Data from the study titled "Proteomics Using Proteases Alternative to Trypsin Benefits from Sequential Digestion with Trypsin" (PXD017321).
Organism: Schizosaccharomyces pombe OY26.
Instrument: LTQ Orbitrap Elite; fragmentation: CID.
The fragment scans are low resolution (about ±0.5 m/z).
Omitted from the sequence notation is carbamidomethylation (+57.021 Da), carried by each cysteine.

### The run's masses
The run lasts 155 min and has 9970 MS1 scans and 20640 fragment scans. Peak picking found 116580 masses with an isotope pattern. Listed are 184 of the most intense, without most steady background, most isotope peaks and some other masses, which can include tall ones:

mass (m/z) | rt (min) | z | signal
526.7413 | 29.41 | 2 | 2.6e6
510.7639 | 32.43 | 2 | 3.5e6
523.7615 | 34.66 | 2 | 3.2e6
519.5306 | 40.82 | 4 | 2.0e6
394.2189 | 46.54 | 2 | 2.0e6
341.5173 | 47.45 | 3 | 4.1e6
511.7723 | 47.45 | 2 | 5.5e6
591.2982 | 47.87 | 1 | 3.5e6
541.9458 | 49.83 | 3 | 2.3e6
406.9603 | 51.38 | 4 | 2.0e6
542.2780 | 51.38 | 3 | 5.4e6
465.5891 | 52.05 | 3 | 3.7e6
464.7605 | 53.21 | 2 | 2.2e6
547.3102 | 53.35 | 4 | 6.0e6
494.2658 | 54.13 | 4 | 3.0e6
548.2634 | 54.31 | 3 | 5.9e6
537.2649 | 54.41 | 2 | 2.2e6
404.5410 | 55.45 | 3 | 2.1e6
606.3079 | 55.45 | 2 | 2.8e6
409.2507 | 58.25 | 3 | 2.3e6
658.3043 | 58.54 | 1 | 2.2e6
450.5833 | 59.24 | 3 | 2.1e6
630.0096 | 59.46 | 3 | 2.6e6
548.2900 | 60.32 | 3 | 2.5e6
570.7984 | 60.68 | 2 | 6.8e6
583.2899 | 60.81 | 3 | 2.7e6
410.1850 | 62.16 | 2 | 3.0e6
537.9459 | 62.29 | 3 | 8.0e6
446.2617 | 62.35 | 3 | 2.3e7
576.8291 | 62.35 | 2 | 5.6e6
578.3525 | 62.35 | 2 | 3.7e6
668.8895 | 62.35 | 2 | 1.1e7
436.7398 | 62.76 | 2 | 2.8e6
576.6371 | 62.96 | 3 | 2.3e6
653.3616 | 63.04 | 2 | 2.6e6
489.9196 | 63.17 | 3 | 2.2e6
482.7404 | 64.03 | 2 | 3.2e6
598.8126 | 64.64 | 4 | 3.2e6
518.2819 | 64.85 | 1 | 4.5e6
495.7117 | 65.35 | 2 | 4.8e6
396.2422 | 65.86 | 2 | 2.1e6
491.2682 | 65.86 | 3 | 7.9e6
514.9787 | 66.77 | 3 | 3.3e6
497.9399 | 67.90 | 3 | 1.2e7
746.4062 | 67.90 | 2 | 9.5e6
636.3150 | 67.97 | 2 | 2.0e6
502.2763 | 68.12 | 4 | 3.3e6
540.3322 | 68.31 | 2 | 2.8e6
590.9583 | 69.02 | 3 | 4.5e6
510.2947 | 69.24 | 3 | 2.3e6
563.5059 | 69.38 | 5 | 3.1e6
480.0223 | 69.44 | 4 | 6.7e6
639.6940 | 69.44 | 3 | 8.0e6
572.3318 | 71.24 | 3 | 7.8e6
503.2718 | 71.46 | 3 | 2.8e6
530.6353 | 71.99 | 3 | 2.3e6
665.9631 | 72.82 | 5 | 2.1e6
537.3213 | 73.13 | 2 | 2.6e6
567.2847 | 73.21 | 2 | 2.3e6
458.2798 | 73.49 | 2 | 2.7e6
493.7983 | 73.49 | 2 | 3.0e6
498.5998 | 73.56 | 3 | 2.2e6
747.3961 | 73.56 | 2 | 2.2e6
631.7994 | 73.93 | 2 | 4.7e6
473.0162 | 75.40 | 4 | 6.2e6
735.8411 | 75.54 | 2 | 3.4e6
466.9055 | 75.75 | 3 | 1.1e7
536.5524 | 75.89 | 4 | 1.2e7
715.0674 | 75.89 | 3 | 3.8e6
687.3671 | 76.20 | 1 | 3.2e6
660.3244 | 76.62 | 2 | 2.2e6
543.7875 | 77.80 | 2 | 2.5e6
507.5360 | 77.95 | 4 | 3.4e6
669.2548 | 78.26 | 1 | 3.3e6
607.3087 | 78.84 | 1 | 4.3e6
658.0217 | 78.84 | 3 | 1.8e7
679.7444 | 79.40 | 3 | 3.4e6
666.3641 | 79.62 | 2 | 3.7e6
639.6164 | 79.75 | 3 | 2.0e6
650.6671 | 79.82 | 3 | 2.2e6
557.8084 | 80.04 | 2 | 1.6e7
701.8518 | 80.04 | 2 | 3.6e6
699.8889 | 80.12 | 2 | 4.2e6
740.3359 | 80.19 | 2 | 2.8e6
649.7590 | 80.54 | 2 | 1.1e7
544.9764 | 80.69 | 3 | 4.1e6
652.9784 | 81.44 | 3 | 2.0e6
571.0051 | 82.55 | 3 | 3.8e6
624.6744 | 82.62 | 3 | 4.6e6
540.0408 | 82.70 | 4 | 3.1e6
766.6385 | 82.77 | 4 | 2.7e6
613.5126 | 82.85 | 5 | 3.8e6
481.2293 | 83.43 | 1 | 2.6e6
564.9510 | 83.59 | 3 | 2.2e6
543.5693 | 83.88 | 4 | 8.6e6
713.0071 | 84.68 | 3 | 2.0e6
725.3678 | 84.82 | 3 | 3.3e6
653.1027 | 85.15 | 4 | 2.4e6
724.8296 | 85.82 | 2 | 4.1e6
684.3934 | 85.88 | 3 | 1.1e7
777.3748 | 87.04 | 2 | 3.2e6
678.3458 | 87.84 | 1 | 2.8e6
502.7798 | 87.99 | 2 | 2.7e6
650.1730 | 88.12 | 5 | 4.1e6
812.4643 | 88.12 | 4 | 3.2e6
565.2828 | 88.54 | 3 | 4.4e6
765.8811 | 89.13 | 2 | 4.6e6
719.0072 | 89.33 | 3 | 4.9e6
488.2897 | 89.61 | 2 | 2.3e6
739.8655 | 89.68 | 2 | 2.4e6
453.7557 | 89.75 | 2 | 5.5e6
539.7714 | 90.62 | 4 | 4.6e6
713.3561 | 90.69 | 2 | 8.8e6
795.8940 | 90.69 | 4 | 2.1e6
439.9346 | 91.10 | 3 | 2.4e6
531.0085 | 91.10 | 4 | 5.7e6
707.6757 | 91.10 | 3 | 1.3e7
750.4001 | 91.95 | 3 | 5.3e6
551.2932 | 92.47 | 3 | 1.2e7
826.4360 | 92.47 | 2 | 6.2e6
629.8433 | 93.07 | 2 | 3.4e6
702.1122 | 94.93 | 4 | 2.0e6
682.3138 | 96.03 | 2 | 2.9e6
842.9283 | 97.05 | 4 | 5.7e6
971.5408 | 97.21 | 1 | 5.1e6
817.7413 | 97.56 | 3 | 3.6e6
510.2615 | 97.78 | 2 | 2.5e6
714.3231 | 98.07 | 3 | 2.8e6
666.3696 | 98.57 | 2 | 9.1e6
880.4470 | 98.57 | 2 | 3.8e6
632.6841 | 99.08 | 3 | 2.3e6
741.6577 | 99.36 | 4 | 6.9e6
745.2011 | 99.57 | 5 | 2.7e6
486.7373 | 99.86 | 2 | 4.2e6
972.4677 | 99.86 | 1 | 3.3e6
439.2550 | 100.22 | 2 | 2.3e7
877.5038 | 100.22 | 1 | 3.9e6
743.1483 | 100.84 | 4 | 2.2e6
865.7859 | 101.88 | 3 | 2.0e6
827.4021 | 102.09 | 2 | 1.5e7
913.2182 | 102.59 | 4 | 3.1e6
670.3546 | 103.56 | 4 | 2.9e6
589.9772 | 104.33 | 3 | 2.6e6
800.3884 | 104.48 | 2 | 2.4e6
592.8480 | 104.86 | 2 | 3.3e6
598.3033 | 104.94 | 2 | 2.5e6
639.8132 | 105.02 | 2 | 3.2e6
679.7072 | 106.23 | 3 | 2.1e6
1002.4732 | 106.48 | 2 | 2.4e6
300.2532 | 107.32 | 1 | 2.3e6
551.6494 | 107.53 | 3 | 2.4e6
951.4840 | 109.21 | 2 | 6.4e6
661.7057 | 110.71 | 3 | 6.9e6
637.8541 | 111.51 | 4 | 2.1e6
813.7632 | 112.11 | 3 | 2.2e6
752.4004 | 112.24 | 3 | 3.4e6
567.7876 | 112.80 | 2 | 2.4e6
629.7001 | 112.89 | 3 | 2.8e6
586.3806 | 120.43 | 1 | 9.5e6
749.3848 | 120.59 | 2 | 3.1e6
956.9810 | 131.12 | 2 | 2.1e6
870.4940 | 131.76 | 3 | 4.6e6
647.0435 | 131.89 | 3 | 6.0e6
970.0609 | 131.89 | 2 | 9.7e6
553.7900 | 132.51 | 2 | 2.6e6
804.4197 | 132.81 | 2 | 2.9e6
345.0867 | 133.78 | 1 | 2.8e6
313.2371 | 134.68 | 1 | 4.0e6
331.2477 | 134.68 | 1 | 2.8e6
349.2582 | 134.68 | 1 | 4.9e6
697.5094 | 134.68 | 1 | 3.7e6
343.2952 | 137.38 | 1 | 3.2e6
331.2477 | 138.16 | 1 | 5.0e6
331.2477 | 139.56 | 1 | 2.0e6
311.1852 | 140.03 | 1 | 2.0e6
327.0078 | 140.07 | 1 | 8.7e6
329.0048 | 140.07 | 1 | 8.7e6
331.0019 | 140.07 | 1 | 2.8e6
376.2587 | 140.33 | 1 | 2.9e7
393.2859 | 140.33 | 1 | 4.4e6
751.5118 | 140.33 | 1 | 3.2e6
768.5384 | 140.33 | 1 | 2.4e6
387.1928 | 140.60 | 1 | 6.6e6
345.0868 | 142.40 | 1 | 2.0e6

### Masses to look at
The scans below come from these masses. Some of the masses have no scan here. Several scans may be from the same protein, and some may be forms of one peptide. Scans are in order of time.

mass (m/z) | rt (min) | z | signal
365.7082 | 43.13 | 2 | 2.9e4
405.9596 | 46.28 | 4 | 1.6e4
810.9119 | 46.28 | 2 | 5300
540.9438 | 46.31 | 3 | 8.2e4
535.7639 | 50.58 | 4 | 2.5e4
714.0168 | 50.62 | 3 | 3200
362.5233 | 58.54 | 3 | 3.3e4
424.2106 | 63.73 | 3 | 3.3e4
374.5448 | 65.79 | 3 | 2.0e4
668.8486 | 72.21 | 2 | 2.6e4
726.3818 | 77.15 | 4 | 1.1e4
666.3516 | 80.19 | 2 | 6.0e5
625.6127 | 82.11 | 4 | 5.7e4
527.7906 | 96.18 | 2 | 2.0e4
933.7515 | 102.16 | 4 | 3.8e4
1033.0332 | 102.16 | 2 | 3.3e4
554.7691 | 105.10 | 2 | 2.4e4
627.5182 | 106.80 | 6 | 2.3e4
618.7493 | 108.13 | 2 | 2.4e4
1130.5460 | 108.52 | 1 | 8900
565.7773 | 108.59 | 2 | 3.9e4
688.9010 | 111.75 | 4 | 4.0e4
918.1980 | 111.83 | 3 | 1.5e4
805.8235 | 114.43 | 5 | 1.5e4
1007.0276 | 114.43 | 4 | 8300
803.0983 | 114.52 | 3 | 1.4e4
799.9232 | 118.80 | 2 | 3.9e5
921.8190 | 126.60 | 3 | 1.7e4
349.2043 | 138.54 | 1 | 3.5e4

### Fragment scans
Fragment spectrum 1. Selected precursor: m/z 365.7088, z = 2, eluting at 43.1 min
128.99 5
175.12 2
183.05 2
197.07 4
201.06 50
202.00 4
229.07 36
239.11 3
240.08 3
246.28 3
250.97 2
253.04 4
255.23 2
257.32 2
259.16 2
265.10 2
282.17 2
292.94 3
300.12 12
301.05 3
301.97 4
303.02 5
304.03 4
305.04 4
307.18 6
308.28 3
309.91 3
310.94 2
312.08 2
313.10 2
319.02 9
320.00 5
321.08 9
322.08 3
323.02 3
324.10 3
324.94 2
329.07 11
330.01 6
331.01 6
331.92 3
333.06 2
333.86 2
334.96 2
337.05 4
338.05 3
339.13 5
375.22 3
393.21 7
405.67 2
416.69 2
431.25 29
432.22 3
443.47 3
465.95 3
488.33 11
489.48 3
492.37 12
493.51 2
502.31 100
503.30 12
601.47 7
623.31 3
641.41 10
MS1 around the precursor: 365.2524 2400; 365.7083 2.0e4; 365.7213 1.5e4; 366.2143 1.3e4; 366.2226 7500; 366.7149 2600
What it could be:
1. DLAGKGVA (fairly confident, 85%)
2. other (doubtful, 15%)
Assigned peaks: y3 (246.28); y5 (431.25); y6 (502.31); b2 (229.07); b3 (300.12); b7 (641.41); b7^2+ (321.08); b3-18 (282.17); b4-18 (339.13); b7-18 (623.31); a2 (201.06); y5 isotope (432.22); y6 isotope (503.30)

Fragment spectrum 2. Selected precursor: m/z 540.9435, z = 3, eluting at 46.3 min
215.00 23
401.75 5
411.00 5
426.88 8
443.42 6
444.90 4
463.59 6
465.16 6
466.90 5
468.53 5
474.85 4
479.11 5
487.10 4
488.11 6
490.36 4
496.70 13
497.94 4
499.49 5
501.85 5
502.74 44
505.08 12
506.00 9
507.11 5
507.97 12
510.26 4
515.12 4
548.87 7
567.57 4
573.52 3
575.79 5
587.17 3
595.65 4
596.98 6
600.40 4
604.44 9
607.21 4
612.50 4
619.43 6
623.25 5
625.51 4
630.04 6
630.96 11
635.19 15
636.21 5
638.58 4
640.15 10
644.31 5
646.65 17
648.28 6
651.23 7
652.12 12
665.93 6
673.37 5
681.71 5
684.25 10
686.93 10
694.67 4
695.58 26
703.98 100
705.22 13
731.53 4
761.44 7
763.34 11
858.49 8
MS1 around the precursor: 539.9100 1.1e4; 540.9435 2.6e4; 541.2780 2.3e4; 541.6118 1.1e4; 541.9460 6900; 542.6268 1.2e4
What it could be:
1. DRESFKGQMKAQPV (confident, 99%)
Assigned peaks: y2 (215.00); y6 (673.37); y8 (858.49); y13^3+ (502.74); b4 (488.11); b5 (635.19); b6 (763.34); b10^2+ (604.44); b11^2+ (640.15); b12^2+ (703.98); b11-18^2+ (630.96); b5 isotope (636.21)

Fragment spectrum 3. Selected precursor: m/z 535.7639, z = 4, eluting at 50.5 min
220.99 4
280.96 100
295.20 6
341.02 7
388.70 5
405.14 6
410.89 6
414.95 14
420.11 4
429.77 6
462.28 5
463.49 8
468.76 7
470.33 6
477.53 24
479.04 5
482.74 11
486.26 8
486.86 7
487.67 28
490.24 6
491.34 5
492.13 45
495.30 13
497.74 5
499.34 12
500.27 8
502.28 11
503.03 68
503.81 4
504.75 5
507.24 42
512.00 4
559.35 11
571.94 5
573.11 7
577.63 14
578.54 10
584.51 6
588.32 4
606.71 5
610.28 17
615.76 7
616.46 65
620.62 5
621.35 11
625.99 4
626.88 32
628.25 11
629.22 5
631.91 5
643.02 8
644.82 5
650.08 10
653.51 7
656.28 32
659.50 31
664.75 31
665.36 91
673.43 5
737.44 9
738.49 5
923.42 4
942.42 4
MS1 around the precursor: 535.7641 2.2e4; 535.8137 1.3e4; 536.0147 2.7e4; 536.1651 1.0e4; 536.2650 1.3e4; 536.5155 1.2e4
What it could be:
1. DMRPKTEDVTKTRGTEFE (confident, 99%)
Assigned peaks: y2 (295.20); y10^2+ (584.51); b5 (628.25); b8^2+ (487.67); b16^2+ (923.42); b17^3+ (665.36); b5 isotope (629.22)

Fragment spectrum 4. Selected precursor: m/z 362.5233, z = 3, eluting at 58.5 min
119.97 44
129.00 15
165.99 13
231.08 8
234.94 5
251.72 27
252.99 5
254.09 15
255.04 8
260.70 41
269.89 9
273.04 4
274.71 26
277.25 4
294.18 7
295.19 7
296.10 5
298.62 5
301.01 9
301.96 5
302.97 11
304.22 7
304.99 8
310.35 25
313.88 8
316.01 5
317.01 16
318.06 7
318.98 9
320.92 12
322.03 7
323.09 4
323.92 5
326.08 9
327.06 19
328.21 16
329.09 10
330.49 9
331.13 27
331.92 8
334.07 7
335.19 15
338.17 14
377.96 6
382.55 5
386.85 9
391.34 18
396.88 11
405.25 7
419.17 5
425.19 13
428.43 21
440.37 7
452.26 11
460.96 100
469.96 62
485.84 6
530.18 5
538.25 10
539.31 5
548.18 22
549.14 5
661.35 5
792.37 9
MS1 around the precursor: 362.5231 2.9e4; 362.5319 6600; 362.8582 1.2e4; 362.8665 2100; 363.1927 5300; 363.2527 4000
What it could be: no reliable match

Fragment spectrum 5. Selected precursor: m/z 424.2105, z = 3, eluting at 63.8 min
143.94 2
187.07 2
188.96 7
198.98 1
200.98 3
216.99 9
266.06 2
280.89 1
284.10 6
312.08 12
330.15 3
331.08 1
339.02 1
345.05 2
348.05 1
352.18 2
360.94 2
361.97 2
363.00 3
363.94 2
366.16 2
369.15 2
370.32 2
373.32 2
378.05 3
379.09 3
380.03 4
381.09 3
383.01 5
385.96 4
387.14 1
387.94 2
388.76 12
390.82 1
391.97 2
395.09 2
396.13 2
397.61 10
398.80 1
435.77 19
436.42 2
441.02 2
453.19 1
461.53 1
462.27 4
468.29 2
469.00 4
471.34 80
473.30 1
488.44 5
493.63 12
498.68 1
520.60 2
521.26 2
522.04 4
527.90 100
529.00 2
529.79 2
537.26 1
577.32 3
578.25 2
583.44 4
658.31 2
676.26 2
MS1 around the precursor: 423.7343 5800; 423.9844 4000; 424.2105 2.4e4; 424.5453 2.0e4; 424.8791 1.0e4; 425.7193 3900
What it could be:
1. DTLAGHVDWTR (confident, 99%)
Assigned peaks: y3 (462.27); y7^2+ (435.77); y8^2+ (471.34); y9^2+ (527.90); b2 (216.99); b3 (330.15); b3-18 (312.08)

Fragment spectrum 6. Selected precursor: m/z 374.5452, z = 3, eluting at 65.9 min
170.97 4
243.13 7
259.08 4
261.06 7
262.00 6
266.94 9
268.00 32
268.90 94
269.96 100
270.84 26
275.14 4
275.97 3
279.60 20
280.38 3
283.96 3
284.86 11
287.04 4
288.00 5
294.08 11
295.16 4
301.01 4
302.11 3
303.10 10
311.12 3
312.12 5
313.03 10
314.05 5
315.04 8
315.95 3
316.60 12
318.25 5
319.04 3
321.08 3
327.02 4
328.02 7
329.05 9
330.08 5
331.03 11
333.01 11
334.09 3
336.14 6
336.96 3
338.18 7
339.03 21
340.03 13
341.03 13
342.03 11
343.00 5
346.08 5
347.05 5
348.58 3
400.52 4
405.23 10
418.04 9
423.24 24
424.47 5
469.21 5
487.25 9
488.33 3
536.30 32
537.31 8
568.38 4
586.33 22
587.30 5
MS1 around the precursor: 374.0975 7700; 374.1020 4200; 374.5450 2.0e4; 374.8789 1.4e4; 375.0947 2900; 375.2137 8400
What it could be:
1. DGKVSVLEFK (confident, 99%)
Assigned peaks: y3 (423.24); y4 (536.30); y4^2+ (268.90); b5 (487.25); b6 (586.33); y3-18 (405.23); b6-18^2+ (284.86); y2 or b6^2+ (294.08); y4 isotope (537.31); b6 isotope (587.30)

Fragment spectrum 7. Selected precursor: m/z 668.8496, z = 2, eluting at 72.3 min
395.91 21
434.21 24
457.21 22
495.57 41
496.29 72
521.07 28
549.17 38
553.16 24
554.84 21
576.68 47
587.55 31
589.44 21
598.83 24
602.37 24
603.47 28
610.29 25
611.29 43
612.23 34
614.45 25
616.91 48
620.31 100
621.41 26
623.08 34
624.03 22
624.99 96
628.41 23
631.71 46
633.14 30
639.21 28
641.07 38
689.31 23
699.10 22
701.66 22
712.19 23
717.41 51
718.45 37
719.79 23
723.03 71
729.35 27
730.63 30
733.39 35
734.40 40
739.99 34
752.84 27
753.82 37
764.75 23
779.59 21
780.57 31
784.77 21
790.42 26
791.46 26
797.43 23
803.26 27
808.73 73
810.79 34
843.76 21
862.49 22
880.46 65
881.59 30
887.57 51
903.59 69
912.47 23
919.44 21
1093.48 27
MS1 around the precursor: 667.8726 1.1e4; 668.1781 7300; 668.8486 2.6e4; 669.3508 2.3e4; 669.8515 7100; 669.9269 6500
What it could be:
1. DKNVFIWTKEG (confident, 99%)
Assigned peaks: y4 (434.21); y5 (620.31); y6 (733.39); y7 (880.46); y9 (1093.48); y10^2+ (611.29); b4 (457.21); b6 (717.41); b7 (903.59); y7-18 (862.49); y5 isotope (621.41); y7 isotope (881.59)

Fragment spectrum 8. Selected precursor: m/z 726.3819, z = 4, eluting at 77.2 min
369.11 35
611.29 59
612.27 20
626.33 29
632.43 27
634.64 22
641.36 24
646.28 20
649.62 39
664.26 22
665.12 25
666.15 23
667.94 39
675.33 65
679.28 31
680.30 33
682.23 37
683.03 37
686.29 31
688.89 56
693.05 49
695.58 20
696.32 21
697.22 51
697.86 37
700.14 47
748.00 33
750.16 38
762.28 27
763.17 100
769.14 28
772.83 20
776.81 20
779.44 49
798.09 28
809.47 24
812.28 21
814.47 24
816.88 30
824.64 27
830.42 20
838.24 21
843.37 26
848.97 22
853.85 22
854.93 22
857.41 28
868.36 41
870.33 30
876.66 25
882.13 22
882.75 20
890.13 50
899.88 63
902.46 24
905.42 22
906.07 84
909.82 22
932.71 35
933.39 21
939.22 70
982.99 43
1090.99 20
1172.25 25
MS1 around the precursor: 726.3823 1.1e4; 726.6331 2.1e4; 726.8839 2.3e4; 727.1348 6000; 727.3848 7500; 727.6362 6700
What it could be:
1. DAAVKWSHGNTLLAKAAGTASEYKATAVA (fairly confident, 90%)
Assigned peaks: y17^2+ (812.28); y26^3+ (882.75); b20^2+ (982.99); b22^2+ (1090.99); b23^2+ (1172.25); y18^2+ or b17^2+ (868.36)

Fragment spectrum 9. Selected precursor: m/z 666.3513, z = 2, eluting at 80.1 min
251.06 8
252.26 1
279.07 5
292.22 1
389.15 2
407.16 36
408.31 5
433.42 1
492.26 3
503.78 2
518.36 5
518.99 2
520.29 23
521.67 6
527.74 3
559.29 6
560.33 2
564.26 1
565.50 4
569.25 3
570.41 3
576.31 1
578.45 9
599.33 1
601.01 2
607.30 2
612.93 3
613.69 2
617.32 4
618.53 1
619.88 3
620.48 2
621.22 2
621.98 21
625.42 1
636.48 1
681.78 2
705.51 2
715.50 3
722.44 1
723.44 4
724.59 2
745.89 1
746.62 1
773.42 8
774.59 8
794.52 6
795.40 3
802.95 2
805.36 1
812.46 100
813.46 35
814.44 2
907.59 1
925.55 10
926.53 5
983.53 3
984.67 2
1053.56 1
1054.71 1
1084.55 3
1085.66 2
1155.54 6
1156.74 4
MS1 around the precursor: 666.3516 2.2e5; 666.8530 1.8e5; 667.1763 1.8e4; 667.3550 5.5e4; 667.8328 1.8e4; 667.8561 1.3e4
What it could be:
1. DYQIPRPLTASA (confident, 99%)
Assigned peaks: y6 (559.29); y7 (715.50); y8 (812.46); y9 (925.55); b2 (279.07); b3 (407.16); b4 (520.29); b5 (617.32); b6 (773.42); b8 (983.53); b9 (1084.55); b10 (1155.54); b10^2+ (578.45); b11^2+ (621.98); y8-18 (794.52); b3-18 (389.15); a2 (251.06); a4 (492.26); b3 isotope (408.31); y6 isotope (560.33); y8 isotope (813.46); y9 isotope (926.53); b8 isotope (984.67); b9 isotope (1085.66); b10 isotope (1156.74)

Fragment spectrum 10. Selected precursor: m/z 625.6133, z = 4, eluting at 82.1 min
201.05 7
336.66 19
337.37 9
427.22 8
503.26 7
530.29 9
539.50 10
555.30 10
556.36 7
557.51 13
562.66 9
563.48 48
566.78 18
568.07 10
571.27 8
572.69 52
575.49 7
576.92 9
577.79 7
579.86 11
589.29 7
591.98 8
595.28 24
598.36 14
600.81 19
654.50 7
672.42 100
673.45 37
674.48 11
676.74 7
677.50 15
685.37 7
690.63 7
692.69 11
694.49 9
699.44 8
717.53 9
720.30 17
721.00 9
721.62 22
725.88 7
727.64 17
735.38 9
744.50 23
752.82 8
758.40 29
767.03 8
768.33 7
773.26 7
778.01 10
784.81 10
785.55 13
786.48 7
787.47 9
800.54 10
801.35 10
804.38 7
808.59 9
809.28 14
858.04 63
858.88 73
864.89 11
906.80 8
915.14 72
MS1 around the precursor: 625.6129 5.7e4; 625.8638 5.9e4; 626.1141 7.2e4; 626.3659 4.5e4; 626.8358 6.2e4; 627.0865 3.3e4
What it could be:
1. DILARAKNGTGKTAAFVIPSLEKV (fairly confident, 90%)
Assigned peaks: y5 (575.49); y6 (672.42); y7 (785.55); y21^3+ (720.30); b14^2+ (699.44); b15^2+ (735.38); b16^2+ (808.59); b17^2+ (858.04); b17^3+ (572.69); y6-18 (654.50); b15-18^2+ (725.88); a2 (201.05); y6 isotope (673.45); y7 isotope (786.48)

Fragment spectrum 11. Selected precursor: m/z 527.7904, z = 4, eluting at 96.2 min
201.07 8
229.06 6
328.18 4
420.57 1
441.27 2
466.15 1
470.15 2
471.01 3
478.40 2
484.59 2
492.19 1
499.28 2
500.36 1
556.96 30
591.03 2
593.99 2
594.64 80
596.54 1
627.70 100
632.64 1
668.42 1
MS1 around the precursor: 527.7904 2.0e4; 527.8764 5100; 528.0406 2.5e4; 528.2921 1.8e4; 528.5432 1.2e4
What it could be: not identified

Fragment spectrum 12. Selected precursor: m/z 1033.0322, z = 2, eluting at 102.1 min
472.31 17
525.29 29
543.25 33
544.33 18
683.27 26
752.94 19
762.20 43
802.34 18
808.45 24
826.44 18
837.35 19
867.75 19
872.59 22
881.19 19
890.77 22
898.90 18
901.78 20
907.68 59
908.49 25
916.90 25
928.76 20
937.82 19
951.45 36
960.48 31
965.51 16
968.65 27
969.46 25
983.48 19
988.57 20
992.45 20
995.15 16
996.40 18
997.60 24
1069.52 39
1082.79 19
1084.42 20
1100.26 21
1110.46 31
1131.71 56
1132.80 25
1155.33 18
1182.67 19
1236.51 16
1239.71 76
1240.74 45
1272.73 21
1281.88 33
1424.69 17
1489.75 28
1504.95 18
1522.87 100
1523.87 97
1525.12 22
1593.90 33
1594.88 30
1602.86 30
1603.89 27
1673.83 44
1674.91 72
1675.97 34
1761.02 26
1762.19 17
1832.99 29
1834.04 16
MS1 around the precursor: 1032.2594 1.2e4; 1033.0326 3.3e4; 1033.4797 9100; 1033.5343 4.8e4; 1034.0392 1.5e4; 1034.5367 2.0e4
What it could be:
1. DVAWAPSVGLTKTYLASASQ (confident, 99%)
Assigned peaks: y9 (968.65); y10 (1069.52); y11 (1182.67); y12 (1239.71); y15 (1522.87); y15^2+ (762.20); y16 (1593.90); y17^2+ (890.77); b4 (472.31); b5 (543.25); b8 (826.44); b10 (996.40); b14 (1489.75); b15 (1602.86); b16 (1673.83); b17 (1761.02); b19^2+ (960.48); y15-18^2+ (752.94); y18-18 (1832.99); b5-18 (525.29); b8-18 (808.45); y12 isotope (1240.74); y15 isotope (1523.87); y16 isotope (1594.88); b15 isotope (1603.89); b17 isotope (1762.19); y18-18 isotope (1834.04)

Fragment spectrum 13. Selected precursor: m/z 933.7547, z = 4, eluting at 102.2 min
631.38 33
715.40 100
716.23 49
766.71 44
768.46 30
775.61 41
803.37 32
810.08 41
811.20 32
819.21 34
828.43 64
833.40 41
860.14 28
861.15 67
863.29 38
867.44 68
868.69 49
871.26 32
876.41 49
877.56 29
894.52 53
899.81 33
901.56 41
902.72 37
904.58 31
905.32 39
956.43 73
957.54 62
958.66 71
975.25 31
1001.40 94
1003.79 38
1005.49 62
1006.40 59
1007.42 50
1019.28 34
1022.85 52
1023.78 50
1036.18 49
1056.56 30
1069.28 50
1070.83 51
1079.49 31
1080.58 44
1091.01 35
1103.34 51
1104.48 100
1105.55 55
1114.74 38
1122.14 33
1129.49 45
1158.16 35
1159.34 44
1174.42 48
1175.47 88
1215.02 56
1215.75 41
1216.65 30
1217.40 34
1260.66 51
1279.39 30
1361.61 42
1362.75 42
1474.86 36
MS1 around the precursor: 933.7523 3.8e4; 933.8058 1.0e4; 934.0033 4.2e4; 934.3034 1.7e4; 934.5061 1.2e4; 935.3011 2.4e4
What it could be: no confident match

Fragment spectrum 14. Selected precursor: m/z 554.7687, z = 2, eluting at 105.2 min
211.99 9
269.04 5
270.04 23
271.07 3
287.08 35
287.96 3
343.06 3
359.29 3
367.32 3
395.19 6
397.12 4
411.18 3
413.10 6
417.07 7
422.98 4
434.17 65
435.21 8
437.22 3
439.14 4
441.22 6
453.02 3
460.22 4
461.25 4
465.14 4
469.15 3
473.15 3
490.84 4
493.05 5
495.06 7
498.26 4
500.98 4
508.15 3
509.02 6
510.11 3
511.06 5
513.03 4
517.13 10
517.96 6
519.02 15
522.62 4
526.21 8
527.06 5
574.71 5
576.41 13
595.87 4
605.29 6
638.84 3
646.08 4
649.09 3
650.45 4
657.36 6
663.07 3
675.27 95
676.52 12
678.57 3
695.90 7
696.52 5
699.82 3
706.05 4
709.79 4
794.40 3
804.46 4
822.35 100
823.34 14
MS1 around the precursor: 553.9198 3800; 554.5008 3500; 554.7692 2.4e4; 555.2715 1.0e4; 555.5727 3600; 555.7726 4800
What it could be:
1. DPSLYVFPNG (fairly confident, 90%)
Assigned peaks: y3 (287.08); y4 (434.17); b4 (413.10); b5 (576.41); b6 (675.27); b7 (822.35); y3-18 (269.04); y3-17 (270.04); b4-18 (395.19); b6-18 (657.36); y4 isotope (435.21); b7 isotope (823.34)

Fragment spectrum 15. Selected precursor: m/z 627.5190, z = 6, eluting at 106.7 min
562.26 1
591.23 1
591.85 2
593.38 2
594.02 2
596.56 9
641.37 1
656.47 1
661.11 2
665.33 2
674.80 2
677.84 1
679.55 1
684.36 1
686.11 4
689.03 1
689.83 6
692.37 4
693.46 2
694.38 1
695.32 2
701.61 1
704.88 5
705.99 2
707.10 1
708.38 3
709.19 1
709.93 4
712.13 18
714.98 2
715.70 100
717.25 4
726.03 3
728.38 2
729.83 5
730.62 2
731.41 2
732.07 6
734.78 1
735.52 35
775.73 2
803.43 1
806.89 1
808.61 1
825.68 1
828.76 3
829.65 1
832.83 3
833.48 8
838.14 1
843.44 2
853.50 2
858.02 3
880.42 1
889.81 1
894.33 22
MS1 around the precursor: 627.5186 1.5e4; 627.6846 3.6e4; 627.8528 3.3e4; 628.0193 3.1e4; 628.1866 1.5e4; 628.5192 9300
What it could be: no reliable match

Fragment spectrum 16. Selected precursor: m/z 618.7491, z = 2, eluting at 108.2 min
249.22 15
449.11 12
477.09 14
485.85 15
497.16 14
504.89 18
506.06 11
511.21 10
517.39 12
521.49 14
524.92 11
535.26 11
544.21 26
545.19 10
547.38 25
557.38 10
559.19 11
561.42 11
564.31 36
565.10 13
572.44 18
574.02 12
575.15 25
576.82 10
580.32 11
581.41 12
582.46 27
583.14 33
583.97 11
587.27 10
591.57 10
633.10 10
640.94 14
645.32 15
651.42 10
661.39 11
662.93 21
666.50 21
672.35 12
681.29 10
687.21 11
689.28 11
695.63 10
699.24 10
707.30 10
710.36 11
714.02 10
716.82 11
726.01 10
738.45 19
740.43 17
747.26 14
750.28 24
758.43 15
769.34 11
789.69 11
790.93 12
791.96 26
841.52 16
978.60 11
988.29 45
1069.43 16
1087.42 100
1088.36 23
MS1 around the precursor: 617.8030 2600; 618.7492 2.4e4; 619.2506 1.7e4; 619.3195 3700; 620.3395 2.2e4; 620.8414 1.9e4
What it could be:
1. DFSECTTFVM (confident, 99%)
Assigned peaks: y2 (249.22); y4 (497.16); y6 (758.43); b7 (841.52); b8 (988.29); b9 (1087.42); b9-18 (1069.43); b6 or y6-18 (740.43); b9 isotope (1088.36)

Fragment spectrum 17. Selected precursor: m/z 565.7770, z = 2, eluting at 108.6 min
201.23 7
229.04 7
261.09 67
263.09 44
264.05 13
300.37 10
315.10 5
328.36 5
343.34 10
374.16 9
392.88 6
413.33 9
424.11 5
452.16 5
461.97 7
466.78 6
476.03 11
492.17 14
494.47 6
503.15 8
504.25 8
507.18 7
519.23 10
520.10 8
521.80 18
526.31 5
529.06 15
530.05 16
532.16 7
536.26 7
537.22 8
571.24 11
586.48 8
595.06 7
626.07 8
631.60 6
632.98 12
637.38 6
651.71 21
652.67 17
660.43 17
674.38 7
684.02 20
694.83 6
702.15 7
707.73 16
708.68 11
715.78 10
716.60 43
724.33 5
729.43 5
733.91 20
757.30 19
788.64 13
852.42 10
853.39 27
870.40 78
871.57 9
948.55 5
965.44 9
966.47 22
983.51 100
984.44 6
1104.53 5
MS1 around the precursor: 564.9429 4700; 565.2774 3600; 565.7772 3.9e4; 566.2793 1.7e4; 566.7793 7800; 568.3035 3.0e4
What it could be:
1. DAGVNNWILE (confident, 99%)
Assigned peaks: y2 (261.09); y3 (374.16); y5 (674.38); b6 (571.24); b7 (757.30); b8 (870.40); b9 (983.51); b8-18 (852.42); b8-17 (853.39); b9-18 (965.44); b9-17 (966.47); a4 (315.10); b8 isotope (871.57); b9 isotope (984.44)

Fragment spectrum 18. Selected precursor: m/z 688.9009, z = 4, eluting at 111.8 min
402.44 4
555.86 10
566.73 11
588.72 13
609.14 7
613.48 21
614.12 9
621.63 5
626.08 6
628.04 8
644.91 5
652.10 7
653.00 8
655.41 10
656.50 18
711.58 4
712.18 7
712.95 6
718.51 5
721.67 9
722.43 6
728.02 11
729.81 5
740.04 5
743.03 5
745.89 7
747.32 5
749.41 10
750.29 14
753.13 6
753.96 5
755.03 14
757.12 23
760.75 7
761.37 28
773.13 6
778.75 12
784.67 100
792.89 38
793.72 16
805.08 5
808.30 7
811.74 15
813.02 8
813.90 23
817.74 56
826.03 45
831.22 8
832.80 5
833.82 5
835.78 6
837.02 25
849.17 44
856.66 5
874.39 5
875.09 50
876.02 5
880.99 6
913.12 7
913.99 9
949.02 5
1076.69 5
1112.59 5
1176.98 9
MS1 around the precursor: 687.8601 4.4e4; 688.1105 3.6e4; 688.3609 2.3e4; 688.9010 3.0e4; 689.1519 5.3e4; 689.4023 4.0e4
What it could be:
1. DKVTPASISKVVSSLLAKPASTVAVGNL (fairly confident, 90%)
Assigned peaks: b12^2+ (613.48); b15^2+ (757.12); b17^2+ (849.17); b17^3+ (566.73); b18^2+ (913.12); b22^3+ (728.02); b24^3+ (784.67); b25^3+ (817.74); y7-18 (655.41); y17^2+ or b16^2+ (813.90)

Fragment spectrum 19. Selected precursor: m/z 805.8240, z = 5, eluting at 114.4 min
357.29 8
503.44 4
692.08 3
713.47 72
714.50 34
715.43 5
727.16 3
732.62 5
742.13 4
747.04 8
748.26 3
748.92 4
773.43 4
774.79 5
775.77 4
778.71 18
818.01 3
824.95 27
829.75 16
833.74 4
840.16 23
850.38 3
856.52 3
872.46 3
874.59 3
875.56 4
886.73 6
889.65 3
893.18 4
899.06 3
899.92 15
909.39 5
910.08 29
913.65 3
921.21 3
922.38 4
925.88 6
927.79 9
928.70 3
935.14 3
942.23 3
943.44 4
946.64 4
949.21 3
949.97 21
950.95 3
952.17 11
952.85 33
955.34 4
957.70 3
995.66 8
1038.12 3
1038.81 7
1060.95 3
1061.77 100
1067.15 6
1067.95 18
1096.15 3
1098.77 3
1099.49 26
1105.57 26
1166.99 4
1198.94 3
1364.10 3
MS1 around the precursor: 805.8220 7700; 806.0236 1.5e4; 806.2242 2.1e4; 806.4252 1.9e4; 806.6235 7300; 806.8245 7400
What it could be:
1. DYYLKRELLMGIFEAGFERPSPIQEESIPIALSGR (fairly confident, 90%)
Assigned peaks: y5 (503.44); y7 (713.47); y9 (913.65); b24^3+ (952.17); b25^3+ (995.66); y7 isotope (714.50)

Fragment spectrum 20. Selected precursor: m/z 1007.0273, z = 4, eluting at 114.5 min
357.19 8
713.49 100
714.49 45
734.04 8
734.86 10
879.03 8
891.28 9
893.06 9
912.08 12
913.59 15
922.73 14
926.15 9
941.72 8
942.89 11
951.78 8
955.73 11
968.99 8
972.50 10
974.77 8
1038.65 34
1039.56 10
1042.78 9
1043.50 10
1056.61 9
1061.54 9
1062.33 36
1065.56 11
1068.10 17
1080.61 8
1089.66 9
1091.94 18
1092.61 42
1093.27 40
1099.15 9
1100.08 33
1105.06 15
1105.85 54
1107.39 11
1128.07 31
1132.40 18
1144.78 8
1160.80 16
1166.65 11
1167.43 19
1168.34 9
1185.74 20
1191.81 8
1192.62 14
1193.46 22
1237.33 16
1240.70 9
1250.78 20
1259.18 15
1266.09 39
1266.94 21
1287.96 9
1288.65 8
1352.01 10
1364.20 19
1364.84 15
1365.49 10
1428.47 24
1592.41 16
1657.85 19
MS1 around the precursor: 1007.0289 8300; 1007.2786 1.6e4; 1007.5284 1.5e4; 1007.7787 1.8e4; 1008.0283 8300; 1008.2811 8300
What it could be:
1. DYYLKRELLMGIFEAGFERPSPIQEESIPIALSGR (fairly confident, 90%)
Assigned peaks: y7 (713.49); y7^2+ (357.19); y9 (913.59); y10 (1042.78); y20^2+ (1091.94); y21^2+ (1128.07); y23^2+ (1266.09); b23^2+ (1364.20); b26^3+ (1038.65); b28^3+ (1105.06); b11-18 (1364.84); b16-18^2+ (941.72); b19^2+ or a9 (1166.65); y7 isotope (714.49)

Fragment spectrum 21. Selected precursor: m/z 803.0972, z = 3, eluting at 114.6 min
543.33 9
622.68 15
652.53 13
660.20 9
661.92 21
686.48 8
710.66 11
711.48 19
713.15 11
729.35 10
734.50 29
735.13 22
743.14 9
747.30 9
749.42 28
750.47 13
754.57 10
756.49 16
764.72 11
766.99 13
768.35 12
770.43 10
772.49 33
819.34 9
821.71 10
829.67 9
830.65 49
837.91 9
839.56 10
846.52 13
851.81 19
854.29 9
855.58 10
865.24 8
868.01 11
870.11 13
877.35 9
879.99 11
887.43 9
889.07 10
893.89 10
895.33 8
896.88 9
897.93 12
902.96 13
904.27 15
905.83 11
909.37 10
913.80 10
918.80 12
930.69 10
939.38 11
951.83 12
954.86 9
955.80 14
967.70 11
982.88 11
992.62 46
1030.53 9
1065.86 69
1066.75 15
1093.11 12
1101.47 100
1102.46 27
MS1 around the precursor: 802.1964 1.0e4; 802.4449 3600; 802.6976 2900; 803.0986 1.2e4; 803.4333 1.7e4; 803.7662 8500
What it could be:
1. DLRLGVQSISLTNNFPKVFAMG (fairly confident, 90%)
Assigned peaks: y6 (652.53); y7 (749.42); b14^2+ (756.49); b19^2+ (1065.86); b20^2+ (1101.47); y7 isotope (750.47)

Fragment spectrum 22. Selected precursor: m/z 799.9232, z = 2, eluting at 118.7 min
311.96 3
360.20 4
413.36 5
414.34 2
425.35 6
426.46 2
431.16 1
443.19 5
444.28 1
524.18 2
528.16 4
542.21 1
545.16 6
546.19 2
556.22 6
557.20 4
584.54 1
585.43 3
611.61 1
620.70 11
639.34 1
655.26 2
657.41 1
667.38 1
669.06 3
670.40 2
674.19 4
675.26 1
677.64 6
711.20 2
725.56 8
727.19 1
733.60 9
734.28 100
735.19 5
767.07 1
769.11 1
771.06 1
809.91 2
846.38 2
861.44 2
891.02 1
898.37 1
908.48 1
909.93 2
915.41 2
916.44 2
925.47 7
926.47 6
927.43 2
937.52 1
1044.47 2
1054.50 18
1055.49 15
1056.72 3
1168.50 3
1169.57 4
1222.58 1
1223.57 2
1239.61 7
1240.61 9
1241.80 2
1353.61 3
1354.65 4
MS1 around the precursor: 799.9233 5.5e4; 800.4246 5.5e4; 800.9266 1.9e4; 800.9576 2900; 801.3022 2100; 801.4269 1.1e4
What it could be:
1. (+42.01)-AESLIQKLENANLN (confident, 99%)
Assigned peaks: y3 (360.20); y4 (431.16); y5 (545.16); y6 (674.19); y8 (915.41); b4 (443.19); b5 (556.22); b8 (925.47); b9 (1054.50); b10 (1168.50); b11 (1239.61); b11^2+ (620.70); b12 (1353.61); b3-18 (311.96); b13^2+ or y13-18^2+ (734.28); b4 isotope (444.28); y5 isotope (546.19); y6 isotope (675.26)

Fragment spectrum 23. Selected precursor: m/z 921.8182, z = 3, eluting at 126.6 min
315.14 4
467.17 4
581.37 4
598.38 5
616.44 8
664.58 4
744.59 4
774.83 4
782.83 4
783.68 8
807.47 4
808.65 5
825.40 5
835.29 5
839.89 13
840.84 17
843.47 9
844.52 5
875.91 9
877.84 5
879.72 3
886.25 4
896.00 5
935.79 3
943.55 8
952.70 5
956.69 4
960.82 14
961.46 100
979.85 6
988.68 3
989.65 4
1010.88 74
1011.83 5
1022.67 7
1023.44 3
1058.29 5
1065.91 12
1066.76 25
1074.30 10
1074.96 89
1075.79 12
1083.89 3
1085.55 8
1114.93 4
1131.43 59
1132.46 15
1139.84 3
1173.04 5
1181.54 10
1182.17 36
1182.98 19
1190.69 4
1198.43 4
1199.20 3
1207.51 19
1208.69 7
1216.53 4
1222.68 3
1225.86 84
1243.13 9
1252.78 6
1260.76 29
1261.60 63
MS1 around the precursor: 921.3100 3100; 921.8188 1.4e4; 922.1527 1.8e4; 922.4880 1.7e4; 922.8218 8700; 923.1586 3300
What it could be:
1. DQASTLQVLENQLTSLSAAEKEFLK (confident, 99%)
Assigned peaks: y9 (1022.67); y11 (1222.68); y15^2+ (839.89); y17^2+ (961.46); y18^2+ (1010.88); y19^2+ (1074.96); y20^2+ (1131.43); y23^2+ (1260.76); y23^3+ (840.84); b3 (315.14); b6 (616.44); b8 (843.47); b9 (956.69); b10 (1085.55); b23^2+ (1252.78); b6-18 (598.38); b8-18 (825.40); y19-18^2+ or y19-17^2+ (1065.91); b11-18 or y21^2+ (1181.54); b8 isotope (844.52)

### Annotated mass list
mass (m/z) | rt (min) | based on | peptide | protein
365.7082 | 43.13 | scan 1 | DLAGKGVA | ste13
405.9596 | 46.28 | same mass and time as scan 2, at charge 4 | DRESFKGQMKAQPV | ste13
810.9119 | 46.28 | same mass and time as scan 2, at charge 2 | DRESFKGQMKAQPV | ste13
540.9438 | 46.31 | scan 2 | DRESFKGQMKAQPV | ste13
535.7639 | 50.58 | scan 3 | DMRPKTEDVTKTRGTEFE | ste13
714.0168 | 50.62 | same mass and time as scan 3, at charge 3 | DMRPKTEDVTKTRGTEFE | ste13
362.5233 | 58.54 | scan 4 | no label | -
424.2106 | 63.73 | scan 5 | DTLAGHVDWTR | sec13
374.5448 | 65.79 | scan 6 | DGKVSVLEFK | sec13
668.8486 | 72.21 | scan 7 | DKNVFIWTKEG | sec13
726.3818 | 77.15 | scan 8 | DAAVKWSHGNTLLAKAAGTASEYKATAVA | qcr2
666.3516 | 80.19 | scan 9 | DYQIPRPLTASA | ste13
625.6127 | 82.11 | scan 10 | DILARAKNGTGKTAAFVIPSLEKV | ste13
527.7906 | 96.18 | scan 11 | no label | -
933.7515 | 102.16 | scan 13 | no label | -
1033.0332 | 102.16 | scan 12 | DVAWAPSVGLTKTYLASASQ | sec13
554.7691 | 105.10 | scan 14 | DPSLYVFPNG | ste13
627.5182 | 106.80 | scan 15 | no label | -
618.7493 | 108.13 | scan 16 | DFSECTTFVM | ste13
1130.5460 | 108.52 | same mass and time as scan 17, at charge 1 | DAGVNNWILE | sec13
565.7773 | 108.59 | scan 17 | DAGVNNWILE | sec13
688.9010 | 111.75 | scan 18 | DKVTPASISKVVSSLLAKPASTVAVGNL | qcr2
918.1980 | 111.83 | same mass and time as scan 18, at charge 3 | DKVTPASISKVVSSLLAKPASTVAVGNL | qcr2
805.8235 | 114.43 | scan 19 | DYYLKRELLMGIFEAGFERPSPIQEESIPIALSGR | ste13
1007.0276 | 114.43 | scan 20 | DYYLKRELLMGIFEAGFERPSPIQEESIPIALSGR | ste13
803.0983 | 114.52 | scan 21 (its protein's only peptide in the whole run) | DLRLGVQSISLTNNFPKVFAMG | pup3 (rests on one peptide)
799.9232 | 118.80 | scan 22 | (+42.01)-AESLIQKLENANLN | ste13
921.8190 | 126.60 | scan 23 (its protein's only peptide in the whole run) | DQASTLQVLENQLTSLSAAEKEFLK | psm1 (rests on one peptide)
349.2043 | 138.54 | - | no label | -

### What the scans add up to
- Scans 1, 2, 3, 9, 10, 14, 16, 19, 20 and 22: 9 peptides of Putative ATP-dependent RNA helicase ste13 (ste13, Q09181). These scans cover residues 2-106, 175-192 and 412-433 of its 485 residues.
- Scans 5, 6, 7, 12 and 17: 5 peptides of Protein transport protein sec13 (sec13, O94319). These scans cover residues 122-131 and 189-240 of its 297 residues.
- Scans 8 and 18: 2 peptides of Cytochrome b-c1 complex subunit 2, mitochondrial (qcr2, P78761). These scans cover residues 273-301 and 390-417 of its 426 residues.